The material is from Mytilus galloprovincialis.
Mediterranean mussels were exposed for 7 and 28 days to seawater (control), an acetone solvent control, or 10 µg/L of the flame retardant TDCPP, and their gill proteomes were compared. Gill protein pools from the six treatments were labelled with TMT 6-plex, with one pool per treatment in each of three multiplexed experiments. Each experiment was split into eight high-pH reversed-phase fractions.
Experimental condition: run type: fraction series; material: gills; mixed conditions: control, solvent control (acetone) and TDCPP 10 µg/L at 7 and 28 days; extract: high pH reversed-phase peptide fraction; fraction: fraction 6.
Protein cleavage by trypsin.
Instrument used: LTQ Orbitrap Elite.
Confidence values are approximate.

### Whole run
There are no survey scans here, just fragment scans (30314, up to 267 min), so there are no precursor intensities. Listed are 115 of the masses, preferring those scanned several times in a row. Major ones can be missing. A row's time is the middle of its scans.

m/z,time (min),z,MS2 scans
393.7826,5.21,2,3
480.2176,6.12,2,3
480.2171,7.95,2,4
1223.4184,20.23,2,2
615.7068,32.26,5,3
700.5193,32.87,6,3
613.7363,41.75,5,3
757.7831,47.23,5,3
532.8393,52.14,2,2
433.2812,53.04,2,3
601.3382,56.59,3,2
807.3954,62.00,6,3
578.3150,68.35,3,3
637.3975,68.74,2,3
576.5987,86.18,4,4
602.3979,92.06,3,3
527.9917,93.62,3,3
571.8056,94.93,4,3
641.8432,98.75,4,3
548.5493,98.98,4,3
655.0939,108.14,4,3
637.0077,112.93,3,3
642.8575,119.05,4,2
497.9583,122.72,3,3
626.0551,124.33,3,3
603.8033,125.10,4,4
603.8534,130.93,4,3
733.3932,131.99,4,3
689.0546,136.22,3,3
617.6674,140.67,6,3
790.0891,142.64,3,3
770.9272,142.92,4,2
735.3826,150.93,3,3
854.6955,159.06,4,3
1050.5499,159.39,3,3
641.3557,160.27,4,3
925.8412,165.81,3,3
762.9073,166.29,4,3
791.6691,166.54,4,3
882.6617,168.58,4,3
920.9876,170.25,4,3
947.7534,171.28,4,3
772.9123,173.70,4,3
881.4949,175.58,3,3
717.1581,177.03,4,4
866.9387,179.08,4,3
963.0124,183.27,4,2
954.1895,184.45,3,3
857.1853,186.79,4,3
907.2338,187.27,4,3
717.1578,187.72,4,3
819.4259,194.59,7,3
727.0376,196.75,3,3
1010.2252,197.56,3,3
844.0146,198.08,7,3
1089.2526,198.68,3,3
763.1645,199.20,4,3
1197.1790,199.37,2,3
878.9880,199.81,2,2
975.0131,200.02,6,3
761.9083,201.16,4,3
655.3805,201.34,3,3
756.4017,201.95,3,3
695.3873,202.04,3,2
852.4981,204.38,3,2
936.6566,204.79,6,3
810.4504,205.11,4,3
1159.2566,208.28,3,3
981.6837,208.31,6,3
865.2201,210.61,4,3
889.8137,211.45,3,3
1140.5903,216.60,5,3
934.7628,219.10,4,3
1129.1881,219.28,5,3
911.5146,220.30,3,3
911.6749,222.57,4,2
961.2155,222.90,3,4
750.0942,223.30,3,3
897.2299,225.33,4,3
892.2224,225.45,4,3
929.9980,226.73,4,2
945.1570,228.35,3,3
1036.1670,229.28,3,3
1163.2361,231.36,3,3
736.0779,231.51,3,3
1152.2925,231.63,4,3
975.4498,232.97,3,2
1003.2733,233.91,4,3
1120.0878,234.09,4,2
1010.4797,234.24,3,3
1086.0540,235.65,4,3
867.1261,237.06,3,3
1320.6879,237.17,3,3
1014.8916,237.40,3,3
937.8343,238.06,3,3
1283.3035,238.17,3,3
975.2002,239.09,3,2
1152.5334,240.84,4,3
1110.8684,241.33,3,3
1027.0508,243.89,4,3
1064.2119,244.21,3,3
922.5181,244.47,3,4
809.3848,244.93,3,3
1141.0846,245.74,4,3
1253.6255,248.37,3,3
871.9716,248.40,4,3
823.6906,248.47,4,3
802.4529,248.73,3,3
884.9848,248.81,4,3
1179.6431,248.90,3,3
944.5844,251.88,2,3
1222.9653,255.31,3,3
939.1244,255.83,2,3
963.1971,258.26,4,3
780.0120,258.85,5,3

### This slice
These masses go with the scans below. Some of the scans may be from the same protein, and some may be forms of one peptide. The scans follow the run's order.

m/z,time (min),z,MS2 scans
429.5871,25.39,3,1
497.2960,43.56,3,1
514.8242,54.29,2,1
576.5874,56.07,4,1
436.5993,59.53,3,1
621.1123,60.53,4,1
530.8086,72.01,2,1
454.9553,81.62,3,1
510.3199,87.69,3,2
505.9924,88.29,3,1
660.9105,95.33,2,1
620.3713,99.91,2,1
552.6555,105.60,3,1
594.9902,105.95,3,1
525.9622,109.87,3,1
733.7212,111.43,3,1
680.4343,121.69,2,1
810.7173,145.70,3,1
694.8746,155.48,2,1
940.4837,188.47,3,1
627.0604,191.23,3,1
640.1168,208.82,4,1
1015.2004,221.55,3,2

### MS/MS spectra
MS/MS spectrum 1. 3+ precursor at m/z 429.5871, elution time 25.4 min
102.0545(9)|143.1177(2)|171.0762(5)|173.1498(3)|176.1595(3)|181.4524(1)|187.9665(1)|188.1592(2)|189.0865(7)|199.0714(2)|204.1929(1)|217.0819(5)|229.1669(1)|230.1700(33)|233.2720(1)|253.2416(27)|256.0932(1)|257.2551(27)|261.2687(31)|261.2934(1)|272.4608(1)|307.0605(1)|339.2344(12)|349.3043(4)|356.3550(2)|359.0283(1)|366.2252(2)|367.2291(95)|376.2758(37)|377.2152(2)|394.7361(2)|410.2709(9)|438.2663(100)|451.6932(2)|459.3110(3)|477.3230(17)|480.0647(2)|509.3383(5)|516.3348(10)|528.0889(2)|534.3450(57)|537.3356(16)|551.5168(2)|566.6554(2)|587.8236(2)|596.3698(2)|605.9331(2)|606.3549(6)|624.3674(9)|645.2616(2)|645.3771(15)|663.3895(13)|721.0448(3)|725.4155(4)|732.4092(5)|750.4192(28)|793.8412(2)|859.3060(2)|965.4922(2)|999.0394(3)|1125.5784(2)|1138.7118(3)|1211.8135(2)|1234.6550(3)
Peak labels:
- y1 +K(tmt), 376.2758
- y2 +T, 477.3230
- y3 +G, 534.3450
- y4 +E, 663.3895
- y5 +S, 750.4192
- b1 +(tmt)-H, 367.2291
- b2 +A, 438.2663
- b3 +V, 537.3356
- b4 +S, 624.3674
- y2-H2O, 459.3110
- y3-H2O, 516.3348
- y4-H2O, 645.3771
- y5-H2O, 732.4092
- b4-H2O, 606.3549
- a1, 339.2344
- a2, 410.2709
- a3, 509.3383
- a4, 596.3698
- int(SE-CO), 189.0865
- int(SE-H2O), 199.0714
- int(SE), 217.0819
- immonium E, 102.0545
- cleaved tag, 230.1700
Assignment: (tmt)-HAVSEGTK(tmt) 99%
Protein: Histone H2B (H2B, Q6WV89)

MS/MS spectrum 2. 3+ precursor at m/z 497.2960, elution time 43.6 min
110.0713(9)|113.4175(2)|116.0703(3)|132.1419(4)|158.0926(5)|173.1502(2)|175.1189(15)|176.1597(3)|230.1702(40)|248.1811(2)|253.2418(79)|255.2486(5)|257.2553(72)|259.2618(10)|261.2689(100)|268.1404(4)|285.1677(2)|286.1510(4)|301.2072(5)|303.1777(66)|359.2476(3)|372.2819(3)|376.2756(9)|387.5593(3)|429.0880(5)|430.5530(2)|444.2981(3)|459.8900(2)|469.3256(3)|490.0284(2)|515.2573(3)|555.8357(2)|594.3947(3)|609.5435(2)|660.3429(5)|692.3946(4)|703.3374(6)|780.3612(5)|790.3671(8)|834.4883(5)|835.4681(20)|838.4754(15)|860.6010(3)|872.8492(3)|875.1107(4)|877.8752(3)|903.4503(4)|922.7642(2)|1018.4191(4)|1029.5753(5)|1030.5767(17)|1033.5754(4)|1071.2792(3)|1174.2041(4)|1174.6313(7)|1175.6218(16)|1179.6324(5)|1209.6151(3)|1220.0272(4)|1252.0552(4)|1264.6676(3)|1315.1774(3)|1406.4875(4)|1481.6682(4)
Peak labels:
- y1 +R, 175.1189
- y2 +Q, 303.1777
- y4 +PD, 515.2573
- y6 +TS, 703.3374
- y7 +S, 790.3671
- y8 +I, 903.4503
- y1-NH3, 158.0926
- y2-H2O, 285.1677
- y2-NH3, 286.1510
- cleaved tag, 230.1702
Assignment: (tmt)-K(tmt)ISTSPDQR 95%
Protein: Rna-binding 15-like protein (AM593_10285, A0A3L5TR60)

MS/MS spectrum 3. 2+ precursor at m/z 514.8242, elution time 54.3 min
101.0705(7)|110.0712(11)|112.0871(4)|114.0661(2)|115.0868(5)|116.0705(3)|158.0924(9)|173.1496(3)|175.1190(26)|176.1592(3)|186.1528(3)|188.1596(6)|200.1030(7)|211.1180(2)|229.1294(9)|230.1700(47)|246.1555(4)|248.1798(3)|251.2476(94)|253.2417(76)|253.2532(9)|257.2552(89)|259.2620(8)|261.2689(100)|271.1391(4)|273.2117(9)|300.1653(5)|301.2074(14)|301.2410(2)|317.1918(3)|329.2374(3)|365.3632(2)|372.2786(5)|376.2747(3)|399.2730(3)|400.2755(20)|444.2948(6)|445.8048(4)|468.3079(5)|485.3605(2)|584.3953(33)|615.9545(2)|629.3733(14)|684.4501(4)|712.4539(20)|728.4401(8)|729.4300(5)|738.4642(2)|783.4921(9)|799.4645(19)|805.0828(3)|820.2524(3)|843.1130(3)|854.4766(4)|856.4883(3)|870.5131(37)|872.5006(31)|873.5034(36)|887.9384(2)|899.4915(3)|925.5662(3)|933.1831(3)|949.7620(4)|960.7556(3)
Peak labels:
- y1 +R, 175.1190
- y2 +A, 246.1555
- y3 +A, 317.1918
- y6 +IAQ, 629.3733
- y7 +V, 728.4401
- b1 +(tmt)-A, 301.2074
- b2 +V, 400.2755
- b4 +IA, 584.3953
- b5 +Q, 712.4539
- b6 +A, 783.4921
- y1-NH3, 158.0924
- y2-NH3, 229.1294
- y3-NH3, 300.1653
- a1, 273.2117
- a2, 372.2786
- a3, 485.3605
- int(AQA), 271.1391
- immonium Q, 101.0705
- immonium R-NH3, 112.0871
- cleaved tag, 230.1700
Assignment: (tmt)-AVIAQAAR 99%
Protein: Pre-mRNA-processing factor 6 (MGAL_10B034149, A0A8B6GAM7)

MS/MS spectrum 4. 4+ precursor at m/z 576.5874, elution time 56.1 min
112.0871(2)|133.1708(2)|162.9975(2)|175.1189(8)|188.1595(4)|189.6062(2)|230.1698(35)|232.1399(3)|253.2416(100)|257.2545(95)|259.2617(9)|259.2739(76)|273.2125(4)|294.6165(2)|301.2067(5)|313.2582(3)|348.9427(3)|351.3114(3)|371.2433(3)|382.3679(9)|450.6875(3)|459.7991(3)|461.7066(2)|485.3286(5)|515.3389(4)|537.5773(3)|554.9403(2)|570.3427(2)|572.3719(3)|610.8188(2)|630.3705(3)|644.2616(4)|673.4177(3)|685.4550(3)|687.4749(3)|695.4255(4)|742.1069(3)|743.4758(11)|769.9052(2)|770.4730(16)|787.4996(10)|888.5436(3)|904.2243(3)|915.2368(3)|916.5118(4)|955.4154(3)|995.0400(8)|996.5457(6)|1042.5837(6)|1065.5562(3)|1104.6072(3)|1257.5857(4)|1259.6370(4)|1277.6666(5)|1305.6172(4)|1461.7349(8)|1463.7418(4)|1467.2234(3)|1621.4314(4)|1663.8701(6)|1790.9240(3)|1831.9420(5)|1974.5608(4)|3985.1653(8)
Peak labels:
- y1 +R, 175.1189
- y2 +G, 232.1399
- y5 +PTK(tmt), 787.4996
- y6 +T, 888.5436
- y8 +ES, 1104.6072
- y12, 1461.7349
- b1 +(tmt)-A, 301.2067
- b3 +AL, 485.3286
- y3-NH3, 572.3719
- y4-NH3, 673.4177
- y5-NH3, 770.4730
- y10-NH3, 1259.6370
- a1, 273.2125
- immonium R-NH3, 112.0871
- cleaved tag, 230.1698
Assignment: (tmt)-AALK(tmt)GQGDESTPTK(tmt)GR 90%
Protein: Endonuclease/exonuclease/phosphatase domain-containing protein (MGAL_10B017030, A0A8B6C964)

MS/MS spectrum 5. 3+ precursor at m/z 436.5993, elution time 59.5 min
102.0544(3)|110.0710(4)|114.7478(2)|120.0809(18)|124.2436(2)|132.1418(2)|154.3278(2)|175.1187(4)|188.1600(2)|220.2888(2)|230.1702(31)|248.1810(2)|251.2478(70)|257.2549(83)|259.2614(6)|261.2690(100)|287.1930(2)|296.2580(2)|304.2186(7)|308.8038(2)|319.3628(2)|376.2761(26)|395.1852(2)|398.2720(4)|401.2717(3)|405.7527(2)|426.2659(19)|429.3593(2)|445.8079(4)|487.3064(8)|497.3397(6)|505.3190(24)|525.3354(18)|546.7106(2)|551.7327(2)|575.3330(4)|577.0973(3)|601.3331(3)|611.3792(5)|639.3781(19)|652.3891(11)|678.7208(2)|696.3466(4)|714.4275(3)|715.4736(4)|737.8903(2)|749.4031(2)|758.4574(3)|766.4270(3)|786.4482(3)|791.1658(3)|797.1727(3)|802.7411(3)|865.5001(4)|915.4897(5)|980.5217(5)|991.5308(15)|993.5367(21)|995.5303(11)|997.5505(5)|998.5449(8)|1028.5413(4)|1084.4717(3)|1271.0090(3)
Peak labels:
- y1 +K(tmt), 376.2761
- y2 +E, 505.3190
- y3 +F, 652.3891
- y4 +N, 766.4270
- y5 +V, 865.5001
- b1 +(tmt)-G, 287.1930
- y2-H2O, 487.3064
- y4-NH3, 749.4031
- b2-NH3, 426.2659
- b3-NH3, 525.3354
- b4-NH3, 639.3781
- b5-NH3, 786.4482
- b6-NH3, 915.4897
- immonium E, 102.0544
- immonium F, 120.0809
- cleaved tag, 230.1702
Assignment: (tmt)-GRVNFEK(tmt) 99%
Protein: glutamine--fructose-6-phosphate transaminase (isomerizing) (MGAL_10B021185, A0A8B6F0E5)

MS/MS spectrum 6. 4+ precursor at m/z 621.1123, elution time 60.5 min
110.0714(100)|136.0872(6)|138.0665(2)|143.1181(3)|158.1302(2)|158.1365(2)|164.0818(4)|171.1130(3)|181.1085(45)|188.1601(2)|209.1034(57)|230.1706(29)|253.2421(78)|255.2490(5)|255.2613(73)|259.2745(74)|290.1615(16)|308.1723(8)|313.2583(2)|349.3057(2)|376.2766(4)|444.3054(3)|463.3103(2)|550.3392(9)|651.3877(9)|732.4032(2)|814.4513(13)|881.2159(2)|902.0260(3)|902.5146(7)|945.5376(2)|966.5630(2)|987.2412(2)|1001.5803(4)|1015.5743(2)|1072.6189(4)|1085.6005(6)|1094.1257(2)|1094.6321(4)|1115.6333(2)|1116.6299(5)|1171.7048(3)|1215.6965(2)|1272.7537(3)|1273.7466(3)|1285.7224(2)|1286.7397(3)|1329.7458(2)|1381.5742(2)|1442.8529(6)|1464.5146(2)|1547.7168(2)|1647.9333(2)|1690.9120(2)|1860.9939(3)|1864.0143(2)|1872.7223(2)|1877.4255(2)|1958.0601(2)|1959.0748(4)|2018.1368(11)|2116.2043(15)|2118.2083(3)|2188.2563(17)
Peak labels:
- y1 +K(tmt), 376.2766
- y2 +S, 463.3103
- y3 +S, 550.3392
- y4 +T, 651.3877
- y5 +Y, 814.4513
- y6 +K(tmt), 1171.7048
- y7 +T, 1272.7537
- y9 +AV, 1442.8529
- b2 +HA, 209.1034
- b3 +V, 308.1723
- b3-H2O, 290.1615
- a2, 181.1085
- immonium H, 110.0714
- cleaved tag, 230.1706
- y7 isotope, 1273.7466
Assignment: HAVSEGTK(tmt)AVTK(tmt)YTSSK(tmt) 99%
Protein: Histone H2B (H2B, Q6WV89)

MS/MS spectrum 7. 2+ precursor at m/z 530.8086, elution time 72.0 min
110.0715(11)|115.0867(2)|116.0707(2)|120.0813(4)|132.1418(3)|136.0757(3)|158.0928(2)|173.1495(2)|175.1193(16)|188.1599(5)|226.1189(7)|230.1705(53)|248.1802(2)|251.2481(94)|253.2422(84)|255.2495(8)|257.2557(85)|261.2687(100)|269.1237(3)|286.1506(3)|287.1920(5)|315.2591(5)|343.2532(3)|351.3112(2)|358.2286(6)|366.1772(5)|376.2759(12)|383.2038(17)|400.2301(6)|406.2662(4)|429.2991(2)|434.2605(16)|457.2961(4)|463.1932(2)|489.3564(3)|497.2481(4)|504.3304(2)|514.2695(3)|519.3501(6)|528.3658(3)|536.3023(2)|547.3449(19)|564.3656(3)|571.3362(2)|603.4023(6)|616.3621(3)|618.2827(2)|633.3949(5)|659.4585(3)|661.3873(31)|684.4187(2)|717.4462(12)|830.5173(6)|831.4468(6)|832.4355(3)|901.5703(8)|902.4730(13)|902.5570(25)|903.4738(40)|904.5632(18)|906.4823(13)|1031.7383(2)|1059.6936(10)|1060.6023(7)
Peak labels:
- y1 +R, 175.1193
- y3 +PQ, 400.2301
- y4 +N, 514.2695
- b1 +(tmt)-G, 287.1920
- b2 +F, 434.2605
- b3 +I, 547.3449
- b4 +N, 661.3873
- y1-NH3, 158.0928
- y2-NH3, 286.1506
- y3-NH3, 383.2038
- y4-NH3, 497.2481
- a2, 406.2662
- a3, 519.3501
- a4, 633.3949
- immonium F, 120.0813
- cleaved tag, 230.1705
Assignment: (tmt)-GFINPQR 98%
Protein: glutamine--fructose-6-phosphate transaminase (isomerizing) (MGAL_10B021185, A0A8B6F0E5)

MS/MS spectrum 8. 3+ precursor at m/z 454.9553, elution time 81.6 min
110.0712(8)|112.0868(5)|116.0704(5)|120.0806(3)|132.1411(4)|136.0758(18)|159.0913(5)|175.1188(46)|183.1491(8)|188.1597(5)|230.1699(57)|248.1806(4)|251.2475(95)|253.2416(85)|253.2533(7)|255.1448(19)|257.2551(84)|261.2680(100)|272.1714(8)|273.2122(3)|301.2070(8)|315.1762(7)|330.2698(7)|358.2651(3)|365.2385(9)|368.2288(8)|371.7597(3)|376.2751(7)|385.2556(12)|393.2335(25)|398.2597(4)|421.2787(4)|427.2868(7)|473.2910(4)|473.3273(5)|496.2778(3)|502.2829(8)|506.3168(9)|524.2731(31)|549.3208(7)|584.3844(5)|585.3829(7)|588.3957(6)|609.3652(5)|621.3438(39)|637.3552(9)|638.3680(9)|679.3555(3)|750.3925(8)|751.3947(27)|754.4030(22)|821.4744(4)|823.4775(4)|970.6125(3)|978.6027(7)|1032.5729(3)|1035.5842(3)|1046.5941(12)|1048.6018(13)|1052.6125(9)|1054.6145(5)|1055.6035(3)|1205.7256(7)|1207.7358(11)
Peak labels:
- y1 +R, 175.1188
- y3 +PI, 385.2556
- y4++ +K(tmt), 371.7597
- b1 +(tmt)-Y, 393.2335
- b2 +L, 506.3168
- b3 +D, 621.3438
- b4 +K(tmt), 978.6027
- y3-NH3, 368.2288
- a1, 365.2385
- immonium R-NH3, 112.0868
- immonium Y, 136.0758
- cleaved tag, 230.1699
Assignment: (tmt)-YLDK(tmt)PIR 95%
Protein: U6 snRNA-associated Sm-like protein LSm7 (MGAL_10B029769, A0A8B6HPS3)

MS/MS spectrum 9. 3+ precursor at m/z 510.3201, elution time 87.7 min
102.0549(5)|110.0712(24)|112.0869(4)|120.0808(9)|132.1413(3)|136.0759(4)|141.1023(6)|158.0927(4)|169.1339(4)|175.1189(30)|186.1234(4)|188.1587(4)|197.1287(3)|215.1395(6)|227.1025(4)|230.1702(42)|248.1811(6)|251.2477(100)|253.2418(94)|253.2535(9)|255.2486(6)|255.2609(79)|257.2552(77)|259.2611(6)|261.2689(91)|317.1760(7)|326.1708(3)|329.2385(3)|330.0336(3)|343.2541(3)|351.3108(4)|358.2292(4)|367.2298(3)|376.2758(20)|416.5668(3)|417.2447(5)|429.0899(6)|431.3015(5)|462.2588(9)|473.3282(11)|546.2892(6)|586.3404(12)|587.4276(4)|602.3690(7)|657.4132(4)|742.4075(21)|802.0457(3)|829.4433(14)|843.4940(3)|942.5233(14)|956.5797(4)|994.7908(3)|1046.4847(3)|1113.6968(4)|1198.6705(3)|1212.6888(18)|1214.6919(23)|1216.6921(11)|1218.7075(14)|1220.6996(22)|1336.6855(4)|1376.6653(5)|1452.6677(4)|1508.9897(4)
Peak labels:
- y1 +R, 175.1189
- y3 +LE, 417.2447
- y4 +E, 546.2892
- y6 +PV, 742.4075
- y7 +S, 829.4433
- y8 +I, 942.5233
- b1 +(tmt)-K(tmt), 587.4276
- y1-NH3, 158.0927
- immonium E, 102.0549
- immonium R-NH3, 112.0869
- cleaved tag, 230.1702
Assignment: (tmt)-K(tmt)ISPVELER 90%
Protein: Cadherin EGF LAG seven-pass G-type receptor 1 (MGAL_10B058960, A0A8B6F1B6)

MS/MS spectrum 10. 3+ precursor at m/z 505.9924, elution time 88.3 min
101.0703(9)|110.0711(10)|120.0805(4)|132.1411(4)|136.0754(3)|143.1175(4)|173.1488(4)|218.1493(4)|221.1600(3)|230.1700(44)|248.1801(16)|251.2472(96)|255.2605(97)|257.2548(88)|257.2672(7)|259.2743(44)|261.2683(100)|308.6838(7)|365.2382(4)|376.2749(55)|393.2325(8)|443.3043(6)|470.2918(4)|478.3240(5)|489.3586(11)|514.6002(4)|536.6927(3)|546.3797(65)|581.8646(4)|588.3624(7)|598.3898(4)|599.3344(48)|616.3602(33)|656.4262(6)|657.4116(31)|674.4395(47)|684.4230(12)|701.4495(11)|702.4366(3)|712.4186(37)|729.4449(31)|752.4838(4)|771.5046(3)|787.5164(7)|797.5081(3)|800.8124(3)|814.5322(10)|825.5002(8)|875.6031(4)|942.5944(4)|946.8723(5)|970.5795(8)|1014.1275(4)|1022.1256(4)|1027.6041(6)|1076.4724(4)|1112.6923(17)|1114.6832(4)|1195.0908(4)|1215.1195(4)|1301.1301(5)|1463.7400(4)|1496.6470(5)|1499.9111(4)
Peak labels:
- y1 +K(tmt), 376.2749
- y2 +L, 489.3586
- y3 +G, 546.3797
- y4 +Q, 674.4395
- y5 +I, 787.5164
- b3 +(tmt)-RTE, 616.3602
- b3++, 308.6838
- b4 +I, 729.4449
- b6 +IQ, 970.5795
- b7 +G, 1027.6041
- y4-H2O, 656.4262
- y4-NH3, 657.4116
- y8-H2O, 1112.6923
- b2-NH3, 470.2918
- b3-NH3, 599.3344
- b4-NH3, 712.4186
- b5-NH3, 825.5002
- a3, 588.3624
- a4, 701.4495
- a6, 942.5944
- immonium Q, 101.0703
- cleaved tag, 230.1700
Assignment: (tmt)-RTEIIQGLK(tmt) 99%
Protein: glutamine--fructose-6-phosphate transaminase (isomerizing) (MGAL_10B021185, A0A8B6F0E5)

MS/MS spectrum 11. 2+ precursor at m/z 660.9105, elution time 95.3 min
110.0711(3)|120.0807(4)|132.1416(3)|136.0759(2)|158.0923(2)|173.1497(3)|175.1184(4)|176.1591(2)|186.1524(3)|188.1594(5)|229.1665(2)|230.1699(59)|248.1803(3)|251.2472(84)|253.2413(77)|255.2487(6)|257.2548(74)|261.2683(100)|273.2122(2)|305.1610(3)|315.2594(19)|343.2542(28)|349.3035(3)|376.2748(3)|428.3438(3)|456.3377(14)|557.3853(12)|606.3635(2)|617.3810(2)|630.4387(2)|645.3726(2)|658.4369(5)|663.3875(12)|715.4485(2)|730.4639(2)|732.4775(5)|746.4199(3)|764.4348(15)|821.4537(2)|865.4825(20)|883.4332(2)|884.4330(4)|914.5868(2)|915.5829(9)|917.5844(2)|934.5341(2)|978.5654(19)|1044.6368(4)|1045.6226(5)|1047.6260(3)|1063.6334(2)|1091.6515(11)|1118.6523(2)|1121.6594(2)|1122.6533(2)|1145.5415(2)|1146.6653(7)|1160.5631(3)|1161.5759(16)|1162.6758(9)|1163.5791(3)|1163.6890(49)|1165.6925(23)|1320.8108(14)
Peak labels:
- y3 +K(tmt)ET, 606.3635
- y4 +G, 663.3875
- y5 +T, 764.4348
- y6 +T, 865.4825
- y7 +L, 978.5654
- b1 +(tmt)-L, 343.2542
- b2 +L, 456.3377
- b3 +T, 557.3853
- b4 +T, 658.4369
- b5 +G, 715.4485
- y4-H2O, 645.3726
- y5-H2O, 746.4199
- a1, 315.2594
- a2, 428.3438
- a4, 630.4387
- p, 1320.8108
- cleaved tag, 230.1699
Assignment: (tmt)-LLTTGK(tmt)ET 99%
Protein: Vacuolar protein sorting-associated protein VTA1 (MGAL_10B087172, A0A8B6E371)

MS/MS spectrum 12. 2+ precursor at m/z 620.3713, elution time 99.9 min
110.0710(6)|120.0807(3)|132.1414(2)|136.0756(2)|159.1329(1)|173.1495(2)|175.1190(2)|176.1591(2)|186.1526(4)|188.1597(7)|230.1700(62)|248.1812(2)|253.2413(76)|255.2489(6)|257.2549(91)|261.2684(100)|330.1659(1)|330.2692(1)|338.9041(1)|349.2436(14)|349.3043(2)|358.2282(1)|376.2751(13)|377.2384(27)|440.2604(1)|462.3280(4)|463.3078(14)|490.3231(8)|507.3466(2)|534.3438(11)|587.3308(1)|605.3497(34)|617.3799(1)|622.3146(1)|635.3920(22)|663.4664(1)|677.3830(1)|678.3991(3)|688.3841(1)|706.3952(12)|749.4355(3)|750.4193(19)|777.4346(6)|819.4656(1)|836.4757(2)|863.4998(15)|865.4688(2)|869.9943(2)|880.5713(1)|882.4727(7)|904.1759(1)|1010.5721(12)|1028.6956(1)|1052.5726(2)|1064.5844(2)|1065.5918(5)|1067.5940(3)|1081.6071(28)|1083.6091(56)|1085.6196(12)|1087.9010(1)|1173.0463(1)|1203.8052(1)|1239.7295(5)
Peak labels:
- y1 +K(tmt), 376.2751
- y2 +S, 463.3078
- y3 +A, 534.3438
- y4 +T, 635.3920
- y5 +D, 750.4193
- y6 +I, 863.4998
- b1 +(tmt)-F, 377.2384
- b2 +I, 490.3231
- b3 +D, 605.3497
- b4 +T, 706.3952
- b5 +A, 777.4346
- y4-H2O, 617.3799
- b4-H2O, 688.3841
- a1, 349.2436
- a2, 462.3280
- a4, 678.3991
- a5, 749.4355
- p, 1239.7295
- int(IDT), 330.1659
- immonium F, 120.0807
- cleaved tag, 230.1700
Assignment: (tmt)-FIDTASK(tmt) 99%
Protein: Large subunit ribosomal protein L3e (MGAL_10B086701, A0A8B6D622)

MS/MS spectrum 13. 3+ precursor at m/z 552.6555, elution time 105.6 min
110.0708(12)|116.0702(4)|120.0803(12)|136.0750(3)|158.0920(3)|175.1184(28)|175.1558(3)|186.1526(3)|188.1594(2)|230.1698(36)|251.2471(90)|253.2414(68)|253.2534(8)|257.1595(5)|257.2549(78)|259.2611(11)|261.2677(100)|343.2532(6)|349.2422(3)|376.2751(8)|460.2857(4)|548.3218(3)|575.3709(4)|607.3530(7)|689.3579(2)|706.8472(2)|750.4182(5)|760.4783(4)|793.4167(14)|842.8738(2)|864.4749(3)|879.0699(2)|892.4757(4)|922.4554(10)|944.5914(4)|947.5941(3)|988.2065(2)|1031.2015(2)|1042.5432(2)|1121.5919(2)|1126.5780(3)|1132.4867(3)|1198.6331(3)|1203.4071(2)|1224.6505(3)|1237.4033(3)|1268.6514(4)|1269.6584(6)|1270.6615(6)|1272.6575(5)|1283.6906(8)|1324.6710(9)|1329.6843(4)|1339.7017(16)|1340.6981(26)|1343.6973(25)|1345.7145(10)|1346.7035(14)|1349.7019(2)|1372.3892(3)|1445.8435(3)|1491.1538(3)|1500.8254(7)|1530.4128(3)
Peak labels:
- y1 +R, 175.1184
- y4 +SVV, 460.2857
- y5 +F, 607.3530
- y7 +GE, 793.4167
- y8 +E, 922.4554
- b7, 1283.6906
- y1-NH3, 158.0920
- y2-NH3, 257.1595
- a1, 349.2422
- immonium F, 120.0803
- cleaved tag, 230.1698
Assignment: (tmt)-FK(tmt)EGEFSVVR 90%
Protein: Sorting nexin (MGAL_10B049361, A0A8B6E5I6)

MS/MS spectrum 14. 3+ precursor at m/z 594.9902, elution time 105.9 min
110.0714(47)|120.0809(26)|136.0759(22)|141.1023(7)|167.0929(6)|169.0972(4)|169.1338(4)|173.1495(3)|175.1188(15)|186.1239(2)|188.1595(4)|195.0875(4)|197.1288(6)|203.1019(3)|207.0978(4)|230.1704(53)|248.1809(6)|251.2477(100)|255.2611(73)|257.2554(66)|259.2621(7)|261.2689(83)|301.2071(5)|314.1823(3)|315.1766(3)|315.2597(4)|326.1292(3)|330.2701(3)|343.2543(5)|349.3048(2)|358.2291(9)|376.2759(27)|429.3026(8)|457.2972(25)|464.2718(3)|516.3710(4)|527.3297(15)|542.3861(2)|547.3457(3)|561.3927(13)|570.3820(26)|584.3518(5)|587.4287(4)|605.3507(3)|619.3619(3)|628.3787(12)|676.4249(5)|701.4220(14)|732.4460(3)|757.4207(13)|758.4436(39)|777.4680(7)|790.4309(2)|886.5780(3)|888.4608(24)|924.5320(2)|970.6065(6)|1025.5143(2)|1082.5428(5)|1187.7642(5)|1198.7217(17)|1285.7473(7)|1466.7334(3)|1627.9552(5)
Peak labels:
- y1 +R, 175.1188
- y5, 527.3297
- y6 +T, 628.3787
- y7 +E, 757.4207
- y8 +M, 888.4608
- y9 +H, 1025.5143
- y10 +G, 1082.5428
- b2 +(tmt)-GA, 358.2291
- b3 +V, 457.2972
- b4 +I, 570.3820
- b5 +M, 701.4220
- b6 +G, 758.4436
- y3-NH3, 314.1823
- a3, 429.3026
- a4, 542.3861
- int(MGH), 326.1292
- immonium H, 110.0714
- cleaved tag, 230.1704
Assignment: (tmt)-GAVIMGHMETPVVGR 98%
Protein: PH domain-containing protein (MGAL_10B044939, A0A8B6BZI0)

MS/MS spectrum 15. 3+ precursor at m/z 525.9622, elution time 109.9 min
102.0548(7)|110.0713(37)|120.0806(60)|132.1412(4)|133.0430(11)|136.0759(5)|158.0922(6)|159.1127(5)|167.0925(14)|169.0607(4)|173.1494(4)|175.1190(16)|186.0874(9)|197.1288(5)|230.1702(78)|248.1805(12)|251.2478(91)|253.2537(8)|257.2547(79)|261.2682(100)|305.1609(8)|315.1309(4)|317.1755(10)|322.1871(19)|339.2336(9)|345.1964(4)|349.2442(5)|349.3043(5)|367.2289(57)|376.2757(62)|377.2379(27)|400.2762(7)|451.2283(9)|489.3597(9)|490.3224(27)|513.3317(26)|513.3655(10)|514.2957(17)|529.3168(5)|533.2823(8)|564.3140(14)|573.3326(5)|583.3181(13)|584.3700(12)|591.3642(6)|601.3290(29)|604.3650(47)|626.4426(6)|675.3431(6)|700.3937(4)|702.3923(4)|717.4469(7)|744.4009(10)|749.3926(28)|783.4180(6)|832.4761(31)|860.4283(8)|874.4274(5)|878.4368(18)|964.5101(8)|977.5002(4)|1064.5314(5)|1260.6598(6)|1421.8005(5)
Peak labels:
- y1 +K(tmt), 376.2757
- y2 +H, 513.3317
- y3 +A, 584.3700
- y4 +C(cam), 744.4009
- b1 +(tmt)-F, 377.2379
- b2 +I, 490.3224
- b3 +N, 604.3650
- b4 +L, 717.4469
- b5 +D, 832.4761
- a1, 349.2442
- immonium H, 110.0713
- immonium F, 120.0806
- immonium C(cam), 133.0430
- cleaved tag, 230.1702
Assignment: (tmt)-FINLDC(cam)AHK(tmt) 99%
Protein: Rna-binding 15-like protein (AM593_10285, A0A3L5TR60)

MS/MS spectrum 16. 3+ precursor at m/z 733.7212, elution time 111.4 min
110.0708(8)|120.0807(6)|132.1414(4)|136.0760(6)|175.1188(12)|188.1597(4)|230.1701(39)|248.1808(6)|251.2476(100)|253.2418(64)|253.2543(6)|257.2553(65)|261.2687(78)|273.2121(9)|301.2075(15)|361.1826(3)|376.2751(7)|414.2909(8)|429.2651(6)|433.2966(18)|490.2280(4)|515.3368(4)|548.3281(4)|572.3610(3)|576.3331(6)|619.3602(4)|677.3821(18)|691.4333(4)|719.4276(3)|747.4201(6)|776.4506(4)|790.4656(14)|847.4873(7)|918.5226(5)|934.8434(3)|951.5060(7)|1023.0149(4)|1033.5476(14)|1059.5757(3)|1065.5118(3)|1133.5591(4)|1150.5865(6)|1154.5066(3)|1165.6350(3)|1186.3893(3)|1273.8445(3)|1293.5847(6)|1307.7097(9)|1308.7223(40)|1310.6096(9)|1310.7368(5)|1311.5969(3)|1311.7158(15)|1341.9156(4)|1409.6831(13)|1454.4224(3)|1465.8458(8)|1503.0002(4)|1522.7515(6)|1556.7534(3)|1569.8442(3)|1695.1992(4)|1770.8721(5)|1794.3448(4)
Peak labels:
- y1 +R, 175.1188
- y3 +AD, 361.1826
- y4 +E, 490.2280
- y8, 1150.5865
- y9 +C(cam), 1310.6096
- y10 +V, 1409.6831
- y11 +L, 1522.7515
- y13 +FT, 1770.8721
- b1 +(tmt)-A, 301.2075
- b3 +GA, 429.2651
- b4 +F, 576.3331
- b5 +T, 677.3821
- b6 +L, 790.4656
- y8-NH3, 1133.5591
- y9-NH3, 1293.5847
- a1, 273.2121
- immonium F, 120.0807
- cleaved tag, 230.1701
Assignment: (tmt)-AGAFTLVC(cam)SSK(tmt)EEADR 99%
Protein: Aspartate aminotransferase (MGAL_10B071831, A0A8B6G9A0)

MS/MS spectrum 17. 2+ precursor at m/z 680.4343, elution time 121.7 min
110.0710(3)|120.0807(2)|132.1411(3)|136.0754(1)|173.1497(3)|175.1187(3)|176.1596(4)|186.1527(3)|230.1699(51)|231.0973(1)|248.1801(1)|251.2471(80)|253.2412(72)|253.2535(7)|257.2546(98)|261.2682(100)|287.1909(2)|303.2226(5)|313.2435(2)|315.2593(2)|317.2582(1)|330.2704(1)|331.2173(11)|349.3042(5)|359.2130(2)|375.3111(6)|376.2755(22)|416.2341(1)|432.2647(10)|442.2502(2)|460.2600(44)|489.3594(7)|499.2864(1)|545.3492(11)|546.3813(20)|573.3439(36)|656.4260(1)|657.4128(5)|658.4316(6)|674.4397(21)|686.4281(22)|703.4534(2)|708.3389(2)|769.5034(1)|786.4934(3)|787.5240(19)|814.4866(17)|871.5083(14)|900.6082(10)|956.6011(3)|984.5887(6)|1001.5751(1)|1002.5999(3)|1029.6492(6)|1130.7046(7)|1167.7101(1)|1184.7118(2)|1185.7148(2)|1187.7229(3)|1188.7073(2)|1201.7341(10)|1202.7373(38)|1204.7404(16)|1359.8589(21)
Compared with scan 10, the neutral mass is about 156.10 Da lighter. Shared peaks include scan 10's y1, y2, y3, y4 and y5. Shifted by that mass: scan 10's b3 to 460.2600 (b2 here), b4 to 573.3439 (b3 here), b6 to 814.4866 (b5 here), b7 to 871.5083 (b6 here).
Peak labels:
- y1 +K(tmt), 376.2755
- y2 +L, 489.3594
- y3 +G, 546.3813
- y4 +Q, 674.4397
- y5 +I, 787.5240
- y6 +I, 900.6082
- y7 +E, 1029.6492
- b1 +(tmt)-T, 331.2173
- b2 +E, 460.2600
- b3 +I, 573.3439
- b4 +I, 686.4281
- b5 +Q, 814.4866
- b6 +G, 871.5083
- b7 +L, 984.5887
- y4-H2O, 656.4260
- y4-NH3, 657.4128
- b2-H2O, 442.2502
- a1, 303.2226
- a2, 432.2647
- a3, 545.3492
- a4, 658.4316
- a5, 786.4934
- a7, 956.6011
- p, 1359.8589
- cleaved tag, 230.1699
Assignment: (tmt)-TEIIQGLK(tmt) 99%
Protein: glutamine--fructose-6-phosphate transaminase (isomerizing) (MGAL_10B021185, A0A8B6F0E5)

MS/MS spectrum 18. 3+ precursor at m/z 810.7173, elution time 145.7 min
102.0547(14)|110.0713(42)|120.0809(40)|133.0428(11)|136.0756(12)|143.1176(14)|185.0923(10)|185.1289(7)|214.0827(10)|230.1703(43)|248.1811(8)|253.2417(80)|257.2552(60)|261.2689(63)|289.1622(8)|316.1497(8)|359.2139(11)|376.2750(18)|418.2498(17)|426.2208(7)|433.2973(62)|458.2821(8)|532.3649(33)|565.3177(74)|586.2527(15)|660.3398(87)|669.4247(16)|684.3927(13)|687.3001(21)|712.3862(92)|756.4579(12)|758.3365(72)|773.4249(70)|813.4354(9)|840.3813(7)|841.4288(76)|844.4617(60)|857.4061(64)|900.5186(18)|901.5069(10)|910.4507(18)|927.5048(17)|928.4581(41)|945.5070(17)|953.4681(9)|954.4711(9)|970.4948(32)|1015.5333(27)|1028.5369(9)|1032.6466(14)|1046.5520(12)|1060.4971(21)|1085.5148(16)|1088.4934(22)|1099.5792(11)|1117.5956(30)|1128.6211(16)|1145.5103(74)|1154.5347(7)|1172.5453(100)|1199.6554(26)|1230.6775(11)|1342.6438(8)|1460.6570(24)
Peak labels:
- y3 +GGR, 289.1622
- y4 +H, 426.2208
- y5 +C(cam), 586.2527
- y6 +T, 687.3001
- y7 +A, 758.3365
- y8 +V, 857.4061
- y9 +L, 970.4948
- y10 +D, 1085.5148
- y11 +S, 1172.5453
- y13 +GI, 1342.6438
- b2 +(tmt)-ST, 418.2498
- b3 +F, 565.3177
- b4 +F, 712.3862
- b5 +E, 841.4288
- b6 +S, 928.4581
- b7 +C(cam), 1088.4934
- b8 +G, 1145.5103
- b11 +ISD, 1460.6570
- y8-NH3, 840.3813
- y9-NH3, 953.4681
- y11-H2O, 1154.5347
- b6-H2O, 910.4507
- a4, 684.3927
- a5, 813.4354
- a7, 1060.4971
- int(ISD), 316.1497
- immonium E, 102.0547
- immonium H, 110.0713
- immonium F, 120.0809
- immonium C(cam), 133.0428
- cleaved tag, 230.1703
- y9-NH3 isotope, 954.4711
Assignment: (tmt)-STFFESC(cam)GISDLVATC(cam)HGGR 99%
Protein: Glycerol-3-phosphate dehydrogenase [NAD(+)] (MGAL_10B089656, A0A8B6H6J5)
Probably mixed in: (tmt)-EVSDIATTAIALDSGSHVGK(tmt) [z=3] - y1 376.2750, y2 433.2973, b2 458.2821, y3 532.3649, b4 660.3398, y4 669.4247, y5 756.4579, b5 773.4249, b6 844.4617, b7 945.5070, y8 1015.5333, b8 1046.5520, b9 1117.5956, y9 1128.6211, y10 1199.6554, b10 1230.6775

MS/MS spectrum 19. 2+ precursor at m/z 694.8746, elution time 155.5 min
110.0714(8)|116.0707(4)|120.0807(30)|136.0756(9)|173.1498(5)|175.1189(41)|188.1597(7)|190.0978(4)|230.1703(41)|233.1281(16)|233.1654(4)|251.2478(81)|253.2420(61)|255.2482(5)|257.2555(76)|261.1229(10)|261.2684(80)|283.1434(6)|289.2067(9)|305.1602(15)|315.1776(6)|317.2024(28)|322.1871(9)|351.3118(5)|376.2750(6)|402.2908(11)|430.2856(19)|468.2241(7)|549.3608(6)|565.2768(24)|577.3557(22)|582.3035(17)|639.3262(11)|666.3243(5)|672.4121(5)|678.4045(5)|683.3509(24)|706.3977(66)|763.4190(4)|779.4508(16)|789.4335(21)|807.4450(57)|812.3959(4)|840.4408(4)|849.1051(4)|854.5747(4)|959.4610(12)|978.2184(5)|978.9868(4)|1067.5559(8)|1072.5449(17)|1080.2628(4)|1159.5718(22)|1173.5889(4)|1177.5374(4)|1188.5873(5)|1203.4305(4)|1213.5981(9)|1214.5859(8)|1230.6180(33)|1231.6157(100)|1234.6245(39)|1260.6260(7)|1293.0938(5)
Peak labels:
- y1 +R, 175.1189
- y2 +F, 322.1871
- y4 +PY, 582.3035
- y5 +T, 683.3509
- y6 +E, 812.3959
- y7 +F, 959.4610
- y8 +L, 1072.5449
- b1 +(tmt)-S, 317.2024
- b2 +L, 430.2856
- b3 +F, 577.3557
- b4 +E, 706.3977
- b5 +T, 807.4450
- b7 +PY, 1067.5559
- y2-NH3, 305.1602
- y3-NH3, 468.2241
- y4-NH3, 565.2768
- y4-NH3++, 283.1434
- y5-NH3, 666.3243
- b5-H2O, 789.4335
- a1, 289.2067
- a2, 402.2908
- a3, 549.3608
- a4, 678.4045
- a5, 779.4508
- immonium F, 120.0807
- immonium Y, 136.0756
- cleaved tag, 230.1703
Assignment: (tmt)-SLFETPYFR 99%
Protein: Glycerol-3-phosphate dehydrogenase [NAD(+)] (MGAL_10B089656, A0A8B6H6J5)

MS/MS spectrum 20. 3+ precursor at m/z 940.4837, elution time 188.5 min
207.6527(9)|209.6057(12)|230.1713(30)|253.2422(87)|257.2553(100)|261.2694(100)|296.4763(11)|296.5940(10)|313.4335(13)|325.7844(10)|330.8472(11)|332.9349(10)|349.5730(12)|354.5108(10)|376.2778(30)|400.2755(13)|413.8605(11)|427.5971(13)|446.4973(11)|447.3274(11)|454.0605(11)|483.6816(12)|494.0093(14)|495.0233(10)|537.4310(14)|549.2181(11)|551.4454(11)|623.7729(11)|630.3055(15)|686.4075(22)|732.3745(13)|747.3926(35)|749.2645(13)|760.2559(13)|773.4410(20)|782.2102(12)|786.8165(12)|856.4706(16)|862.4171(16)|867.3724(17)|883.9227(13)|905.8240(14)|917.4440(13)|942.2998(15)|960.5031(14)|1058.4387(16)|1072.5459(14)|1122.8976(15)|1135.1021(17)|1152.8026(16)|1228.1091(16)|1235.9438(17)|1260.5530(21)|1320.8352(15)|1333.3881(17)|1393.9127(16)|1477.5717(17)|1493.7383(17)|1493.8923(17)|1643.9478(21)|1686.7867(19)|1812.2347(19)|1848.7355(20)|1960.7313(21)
Peak labels:
- y1 +K(tmt), 376.2778
- y3 +YF, 686.4075
- y4 +S, 773.4410
- y10++, 732.3745
- b2 +(tmt)-GI, 400.2755
- b5 +MTD, 747.3926
- b6 +D, 862.4171
- y5-H2O, 856.4706
- b13-NH3, 1686.7867
- cleaved tag, 230.1713
Assignment: (tmt)-GIMTDDRQPITMDEITSYFK(tmt) 90%
Protein: Caspase 7 (MGAL_10B076107, A0A8B6EQN3)

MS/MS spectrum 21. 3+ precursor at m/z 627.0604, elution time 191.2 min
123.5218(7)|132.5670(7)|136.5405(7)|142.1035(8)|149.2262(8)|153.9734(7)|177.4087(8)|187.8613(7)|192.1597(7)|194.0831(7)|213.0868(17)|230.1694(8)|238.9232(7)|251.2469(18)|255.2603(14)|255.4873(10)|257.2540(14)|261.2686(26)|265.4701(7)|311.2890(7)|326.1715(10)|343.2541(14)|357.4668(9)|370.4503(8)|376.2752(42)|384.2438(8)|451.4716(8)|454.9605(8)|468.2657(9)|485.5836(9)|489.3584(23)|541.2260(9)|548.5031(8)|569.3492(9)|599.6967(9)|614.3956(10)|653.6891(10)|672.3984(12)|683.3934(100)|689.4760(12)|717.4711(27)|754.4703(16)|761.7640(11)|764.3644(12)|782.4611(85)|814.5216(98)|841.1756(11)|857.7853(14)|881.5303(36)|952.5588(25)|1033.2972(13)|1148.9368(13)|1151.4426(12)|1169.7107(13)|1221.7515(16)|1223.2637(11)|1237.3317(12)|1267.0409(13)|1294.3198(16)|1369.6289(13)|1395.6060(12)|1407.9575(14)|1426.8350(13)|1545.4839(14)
Peak labels:
- y1 +K(tmt), 376.2752
- y2 +I, 489.3584
- y4 +DL, 717.4711
- y5 +P, 814.5216
- b1 +(tmt)-I, 343.2541
- b3 +PE, 569.3492
- b4 +N, 683.3934
- b5 +V, 782.4611
- b6 +V, 881.5303
- b7 +A, 952.5588
- a5, 754.4703
- int(PD), 213.0868
- int(IPD), 326.1715
- cleaved tag, 230.1694
Assignment: (tmt)-IPENVVAIPDLIK(tmt) 99%
Protein: Glycerol-3-phosphate dehydrogenase [NAD(+)] (MGAL_10B089656, A0A8B6H6J5)

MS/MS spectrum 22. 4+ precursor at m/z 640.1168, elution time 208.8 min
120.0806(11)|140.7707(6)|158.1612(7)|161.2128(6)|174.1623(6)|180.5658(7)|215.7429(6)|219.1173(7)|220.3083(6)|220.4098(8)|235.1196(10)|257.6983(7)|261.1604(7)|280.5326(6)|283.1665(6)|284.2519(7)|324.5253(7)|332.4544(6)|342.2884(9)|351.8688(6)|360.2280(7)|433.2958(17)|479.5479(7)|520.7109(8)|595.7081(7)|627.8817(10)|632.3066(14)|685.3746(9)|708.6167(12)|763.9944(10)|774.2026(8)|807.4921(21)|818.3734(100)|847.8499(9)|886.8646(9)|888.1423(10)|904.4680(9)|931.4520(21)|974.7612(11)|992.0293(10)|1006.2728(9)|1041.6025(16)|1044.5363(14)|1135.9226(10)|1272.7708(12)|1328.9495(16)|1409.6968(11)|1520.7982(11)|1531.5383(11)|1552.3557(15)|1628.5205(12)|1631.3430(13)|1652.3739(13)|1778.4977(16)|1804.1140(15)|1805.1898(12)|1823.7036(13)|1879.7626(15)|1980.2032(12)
Peak labels:
- y2 +GK(tmt), 433.2958
- y5 +QFV, 807.4921
- y7 +PH, 1041.6025
- b4, 632.3066
- b6 +AD, 818.3734
- b7 +I, 931.4520
- b8 +L, 1044.5363
- int(IFV), 360.2280
- immonium F, 120.0806
Assignment: (tmt)-ASEDADILIFVLPHQFVGK(tmt) 90%
Protein: Glycerol-3-phosphate dehydrogenase [NAD(+)] (MGAL_10B089656, A0A8B6H6J5)

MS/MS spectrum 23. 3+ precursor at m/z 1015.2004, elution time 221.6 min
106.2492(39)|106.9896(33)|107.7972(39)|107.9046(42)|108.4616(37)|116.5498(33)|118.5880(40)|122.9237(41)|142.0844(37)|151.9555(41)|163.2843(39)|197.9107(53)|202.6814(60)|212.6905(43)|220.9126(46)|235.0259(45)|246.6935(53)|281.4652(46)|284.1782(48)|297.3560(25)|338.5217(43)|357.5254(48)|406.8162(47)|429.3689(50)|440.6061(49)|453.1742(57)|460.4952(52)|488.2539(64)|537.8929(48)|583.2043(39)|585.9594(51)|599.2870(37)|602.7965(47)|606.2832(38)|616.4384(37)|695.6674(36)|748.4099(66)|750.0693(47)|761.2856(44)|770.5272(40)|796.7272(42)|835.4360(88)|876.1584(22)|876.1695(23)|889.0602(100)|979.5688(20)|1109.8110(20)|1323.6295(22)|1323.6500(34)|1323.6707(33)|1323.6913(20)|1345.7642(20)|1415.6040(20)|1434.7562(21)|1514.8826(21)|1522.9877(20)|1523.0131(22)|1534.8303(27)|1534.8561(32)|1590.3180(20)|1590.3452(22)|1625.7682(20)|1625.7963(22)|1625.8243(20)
Peak labels:
- y11, 1534.8561
- b2 +(tmt)-EE, 488.2539
- b4 +LF, 748.4099
- b5 +S, 835.4360
- b9, 1323.6707
Assignment: (tmt)-EELFSYPLDWTIVDQSLMDK(tmt)R 55%
Protein: RNA-binding protein 25 (MGAL_10B064059, A0A8B6GAV0), if the peptide is right

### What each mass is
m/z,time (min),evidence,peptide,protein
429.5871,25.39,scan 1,(tmt)-HAVSEGTK(tmt),H2B
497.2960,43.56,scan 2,(tmt)-K(tmt)ISTSPDQR,Rna-binding 15-like protein (A0A3L5TR60)
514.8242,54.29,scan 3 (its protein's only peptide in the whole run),(tmt)-AVIAQAAR,Pre-mRNA-processing factor 6 (A0A8B6GAM7) (rests on one peptide)
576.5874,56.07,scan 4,(tmt)-AALK(tmt)GQGDESTPTK(tmt)GR,Endonuclease/exonuclease/phosphatase domain-containing protein (A0A8B6C964)
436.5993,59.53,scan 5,(tmt)-GRVNFEK(tmt),glutamine--fructose-6-phosphate transaminase (isomerizing) (A0A8B6F0E5)
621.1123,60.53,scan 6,HAVSEGTK(tmt)AVTK(tmt)YTSSK(tmt),H2B
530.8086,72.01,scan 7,(tmt)-GFINPQR,glutamine--fructose-6-phosphate transaminase (isomerizing) (A0A8B6F0E5)
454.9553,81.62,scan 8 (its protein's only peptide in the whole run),(tmt)-YLDK(tmt)PIR,U6 snRNA-associated Sm-like protein LSm7 (A0A8B6HPS3) (rests on one peptide)
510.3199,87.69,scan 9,(tmt)-K(tmt)ISPVELER,Cadherin EGF LAG seven-pass G-type receptor 1 (A0A8B6F1B6)
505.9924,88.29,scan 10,(tmt)-RTEIIQGLK(tmt),glutamine--fructose-6-phosphate transaminase (isomerizing) (A0A8B6F0E5)
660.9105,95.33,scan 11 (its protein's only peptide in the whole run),(tmt)-LLTTGK(tmt)ET,Vacuolar protein sorting-associated protein VTA1 (A0A8B6E371) (rests on one peptide)
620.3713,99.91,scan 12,(tmt)-FIDTASK(tmt),Large subunit ribosomal protein L3e (A0A8B6D622)
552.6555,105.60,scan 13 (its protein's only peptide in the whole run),(tmt)-FK(tmt)EGEFSVVR,Sorting nexin (A0A8B6E5I6) (rests on one peptide)
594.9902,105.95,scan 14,(tmt)-GAVIMGHMETPVVGR,PH domain-containing protein (A0A8B6BZI0)
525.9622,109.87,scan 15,(tmt)-FINLDC(cam)AHK(tmt),Rna-binding 15-like protein (A0A3L5TR60)
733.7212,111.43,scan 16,(tmt)-AGAFTLVC(cam)SSK(tmt)EEADR,Aspartate aminotransferase (A0A8B6G9A0)
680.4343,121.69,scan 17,(tmt)-TEIIQGLK(tmt),glutamine--fructose-6-phosphate transaminase (isomerizing) (A0A8B6F0E5)
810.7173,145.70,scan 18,(tmt)-STFFESC(cam)GISDLVATC(cam)HGGR,Glycerol-3-phosphate dehydrogenase [NAD(+)] (A0A8B6H6J5)
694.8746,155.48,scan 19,(tmt)-SLFETPYFR,Glycerol-3-phosphate dehydrogenase [NAD(+)] (A0A8B6H6J5)
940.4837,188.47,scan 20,(tmt)-GIMTDDRQPITMDEITSYFK(tmt),Caspase 7 (A0A8B6EQN3)
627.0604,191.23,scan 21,(tmt)-IPENVVAIPDLIK(tmt),Glycerol-3-phosphate dehydrogenase [NAD(+)] (A0A8B6H6J5)
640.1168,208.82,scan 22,(tmt)-ASEDADILIFVLPHQFVGK(tmt),Glycerol-3-phosphate dehydrogenase [NAD(+)] (A0A8B6H6J5)
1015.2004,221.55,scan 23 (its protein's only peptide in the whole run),(tmt)-EELFSYPLDWTIVDQSLMDK(tmt)R (uncertain),"RNA-binding protein 25 (A0A8B6GAV0), if the peptide is right (rests on one peptide)"

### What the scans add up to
- Scans 1 and 6: 2 peptides of Histone H2B (H2B, Q6WV89). These scans cover residues 108-124 of its 124 residues.
- Scans 2 and 15: 2 peptides of Rna-binding 15-like protein (AM593_10285, A0A3L5TR60). These scans cover residues 304-312 and 485-493 of its 732 residues.
- Scans 5, 7, 10 and 17: 4 peptides of glutamine--fructose-6-phosphate transaminase (isomerizing) (MGAL_10B021185, A0A8B6F0E5). These scans cover residues 74-80, 183-189 and 344-352 of its 524 residues.
- Scans 18, 19, 21 and 22: 4 peptides of Glycerol-3-phosphate dehydrogenase [NAD(+)] (MGAL_10B089656, A0A8B6H6J5). These scans cover residues 70-101, 180-188 and 250-269 of its 349 residues.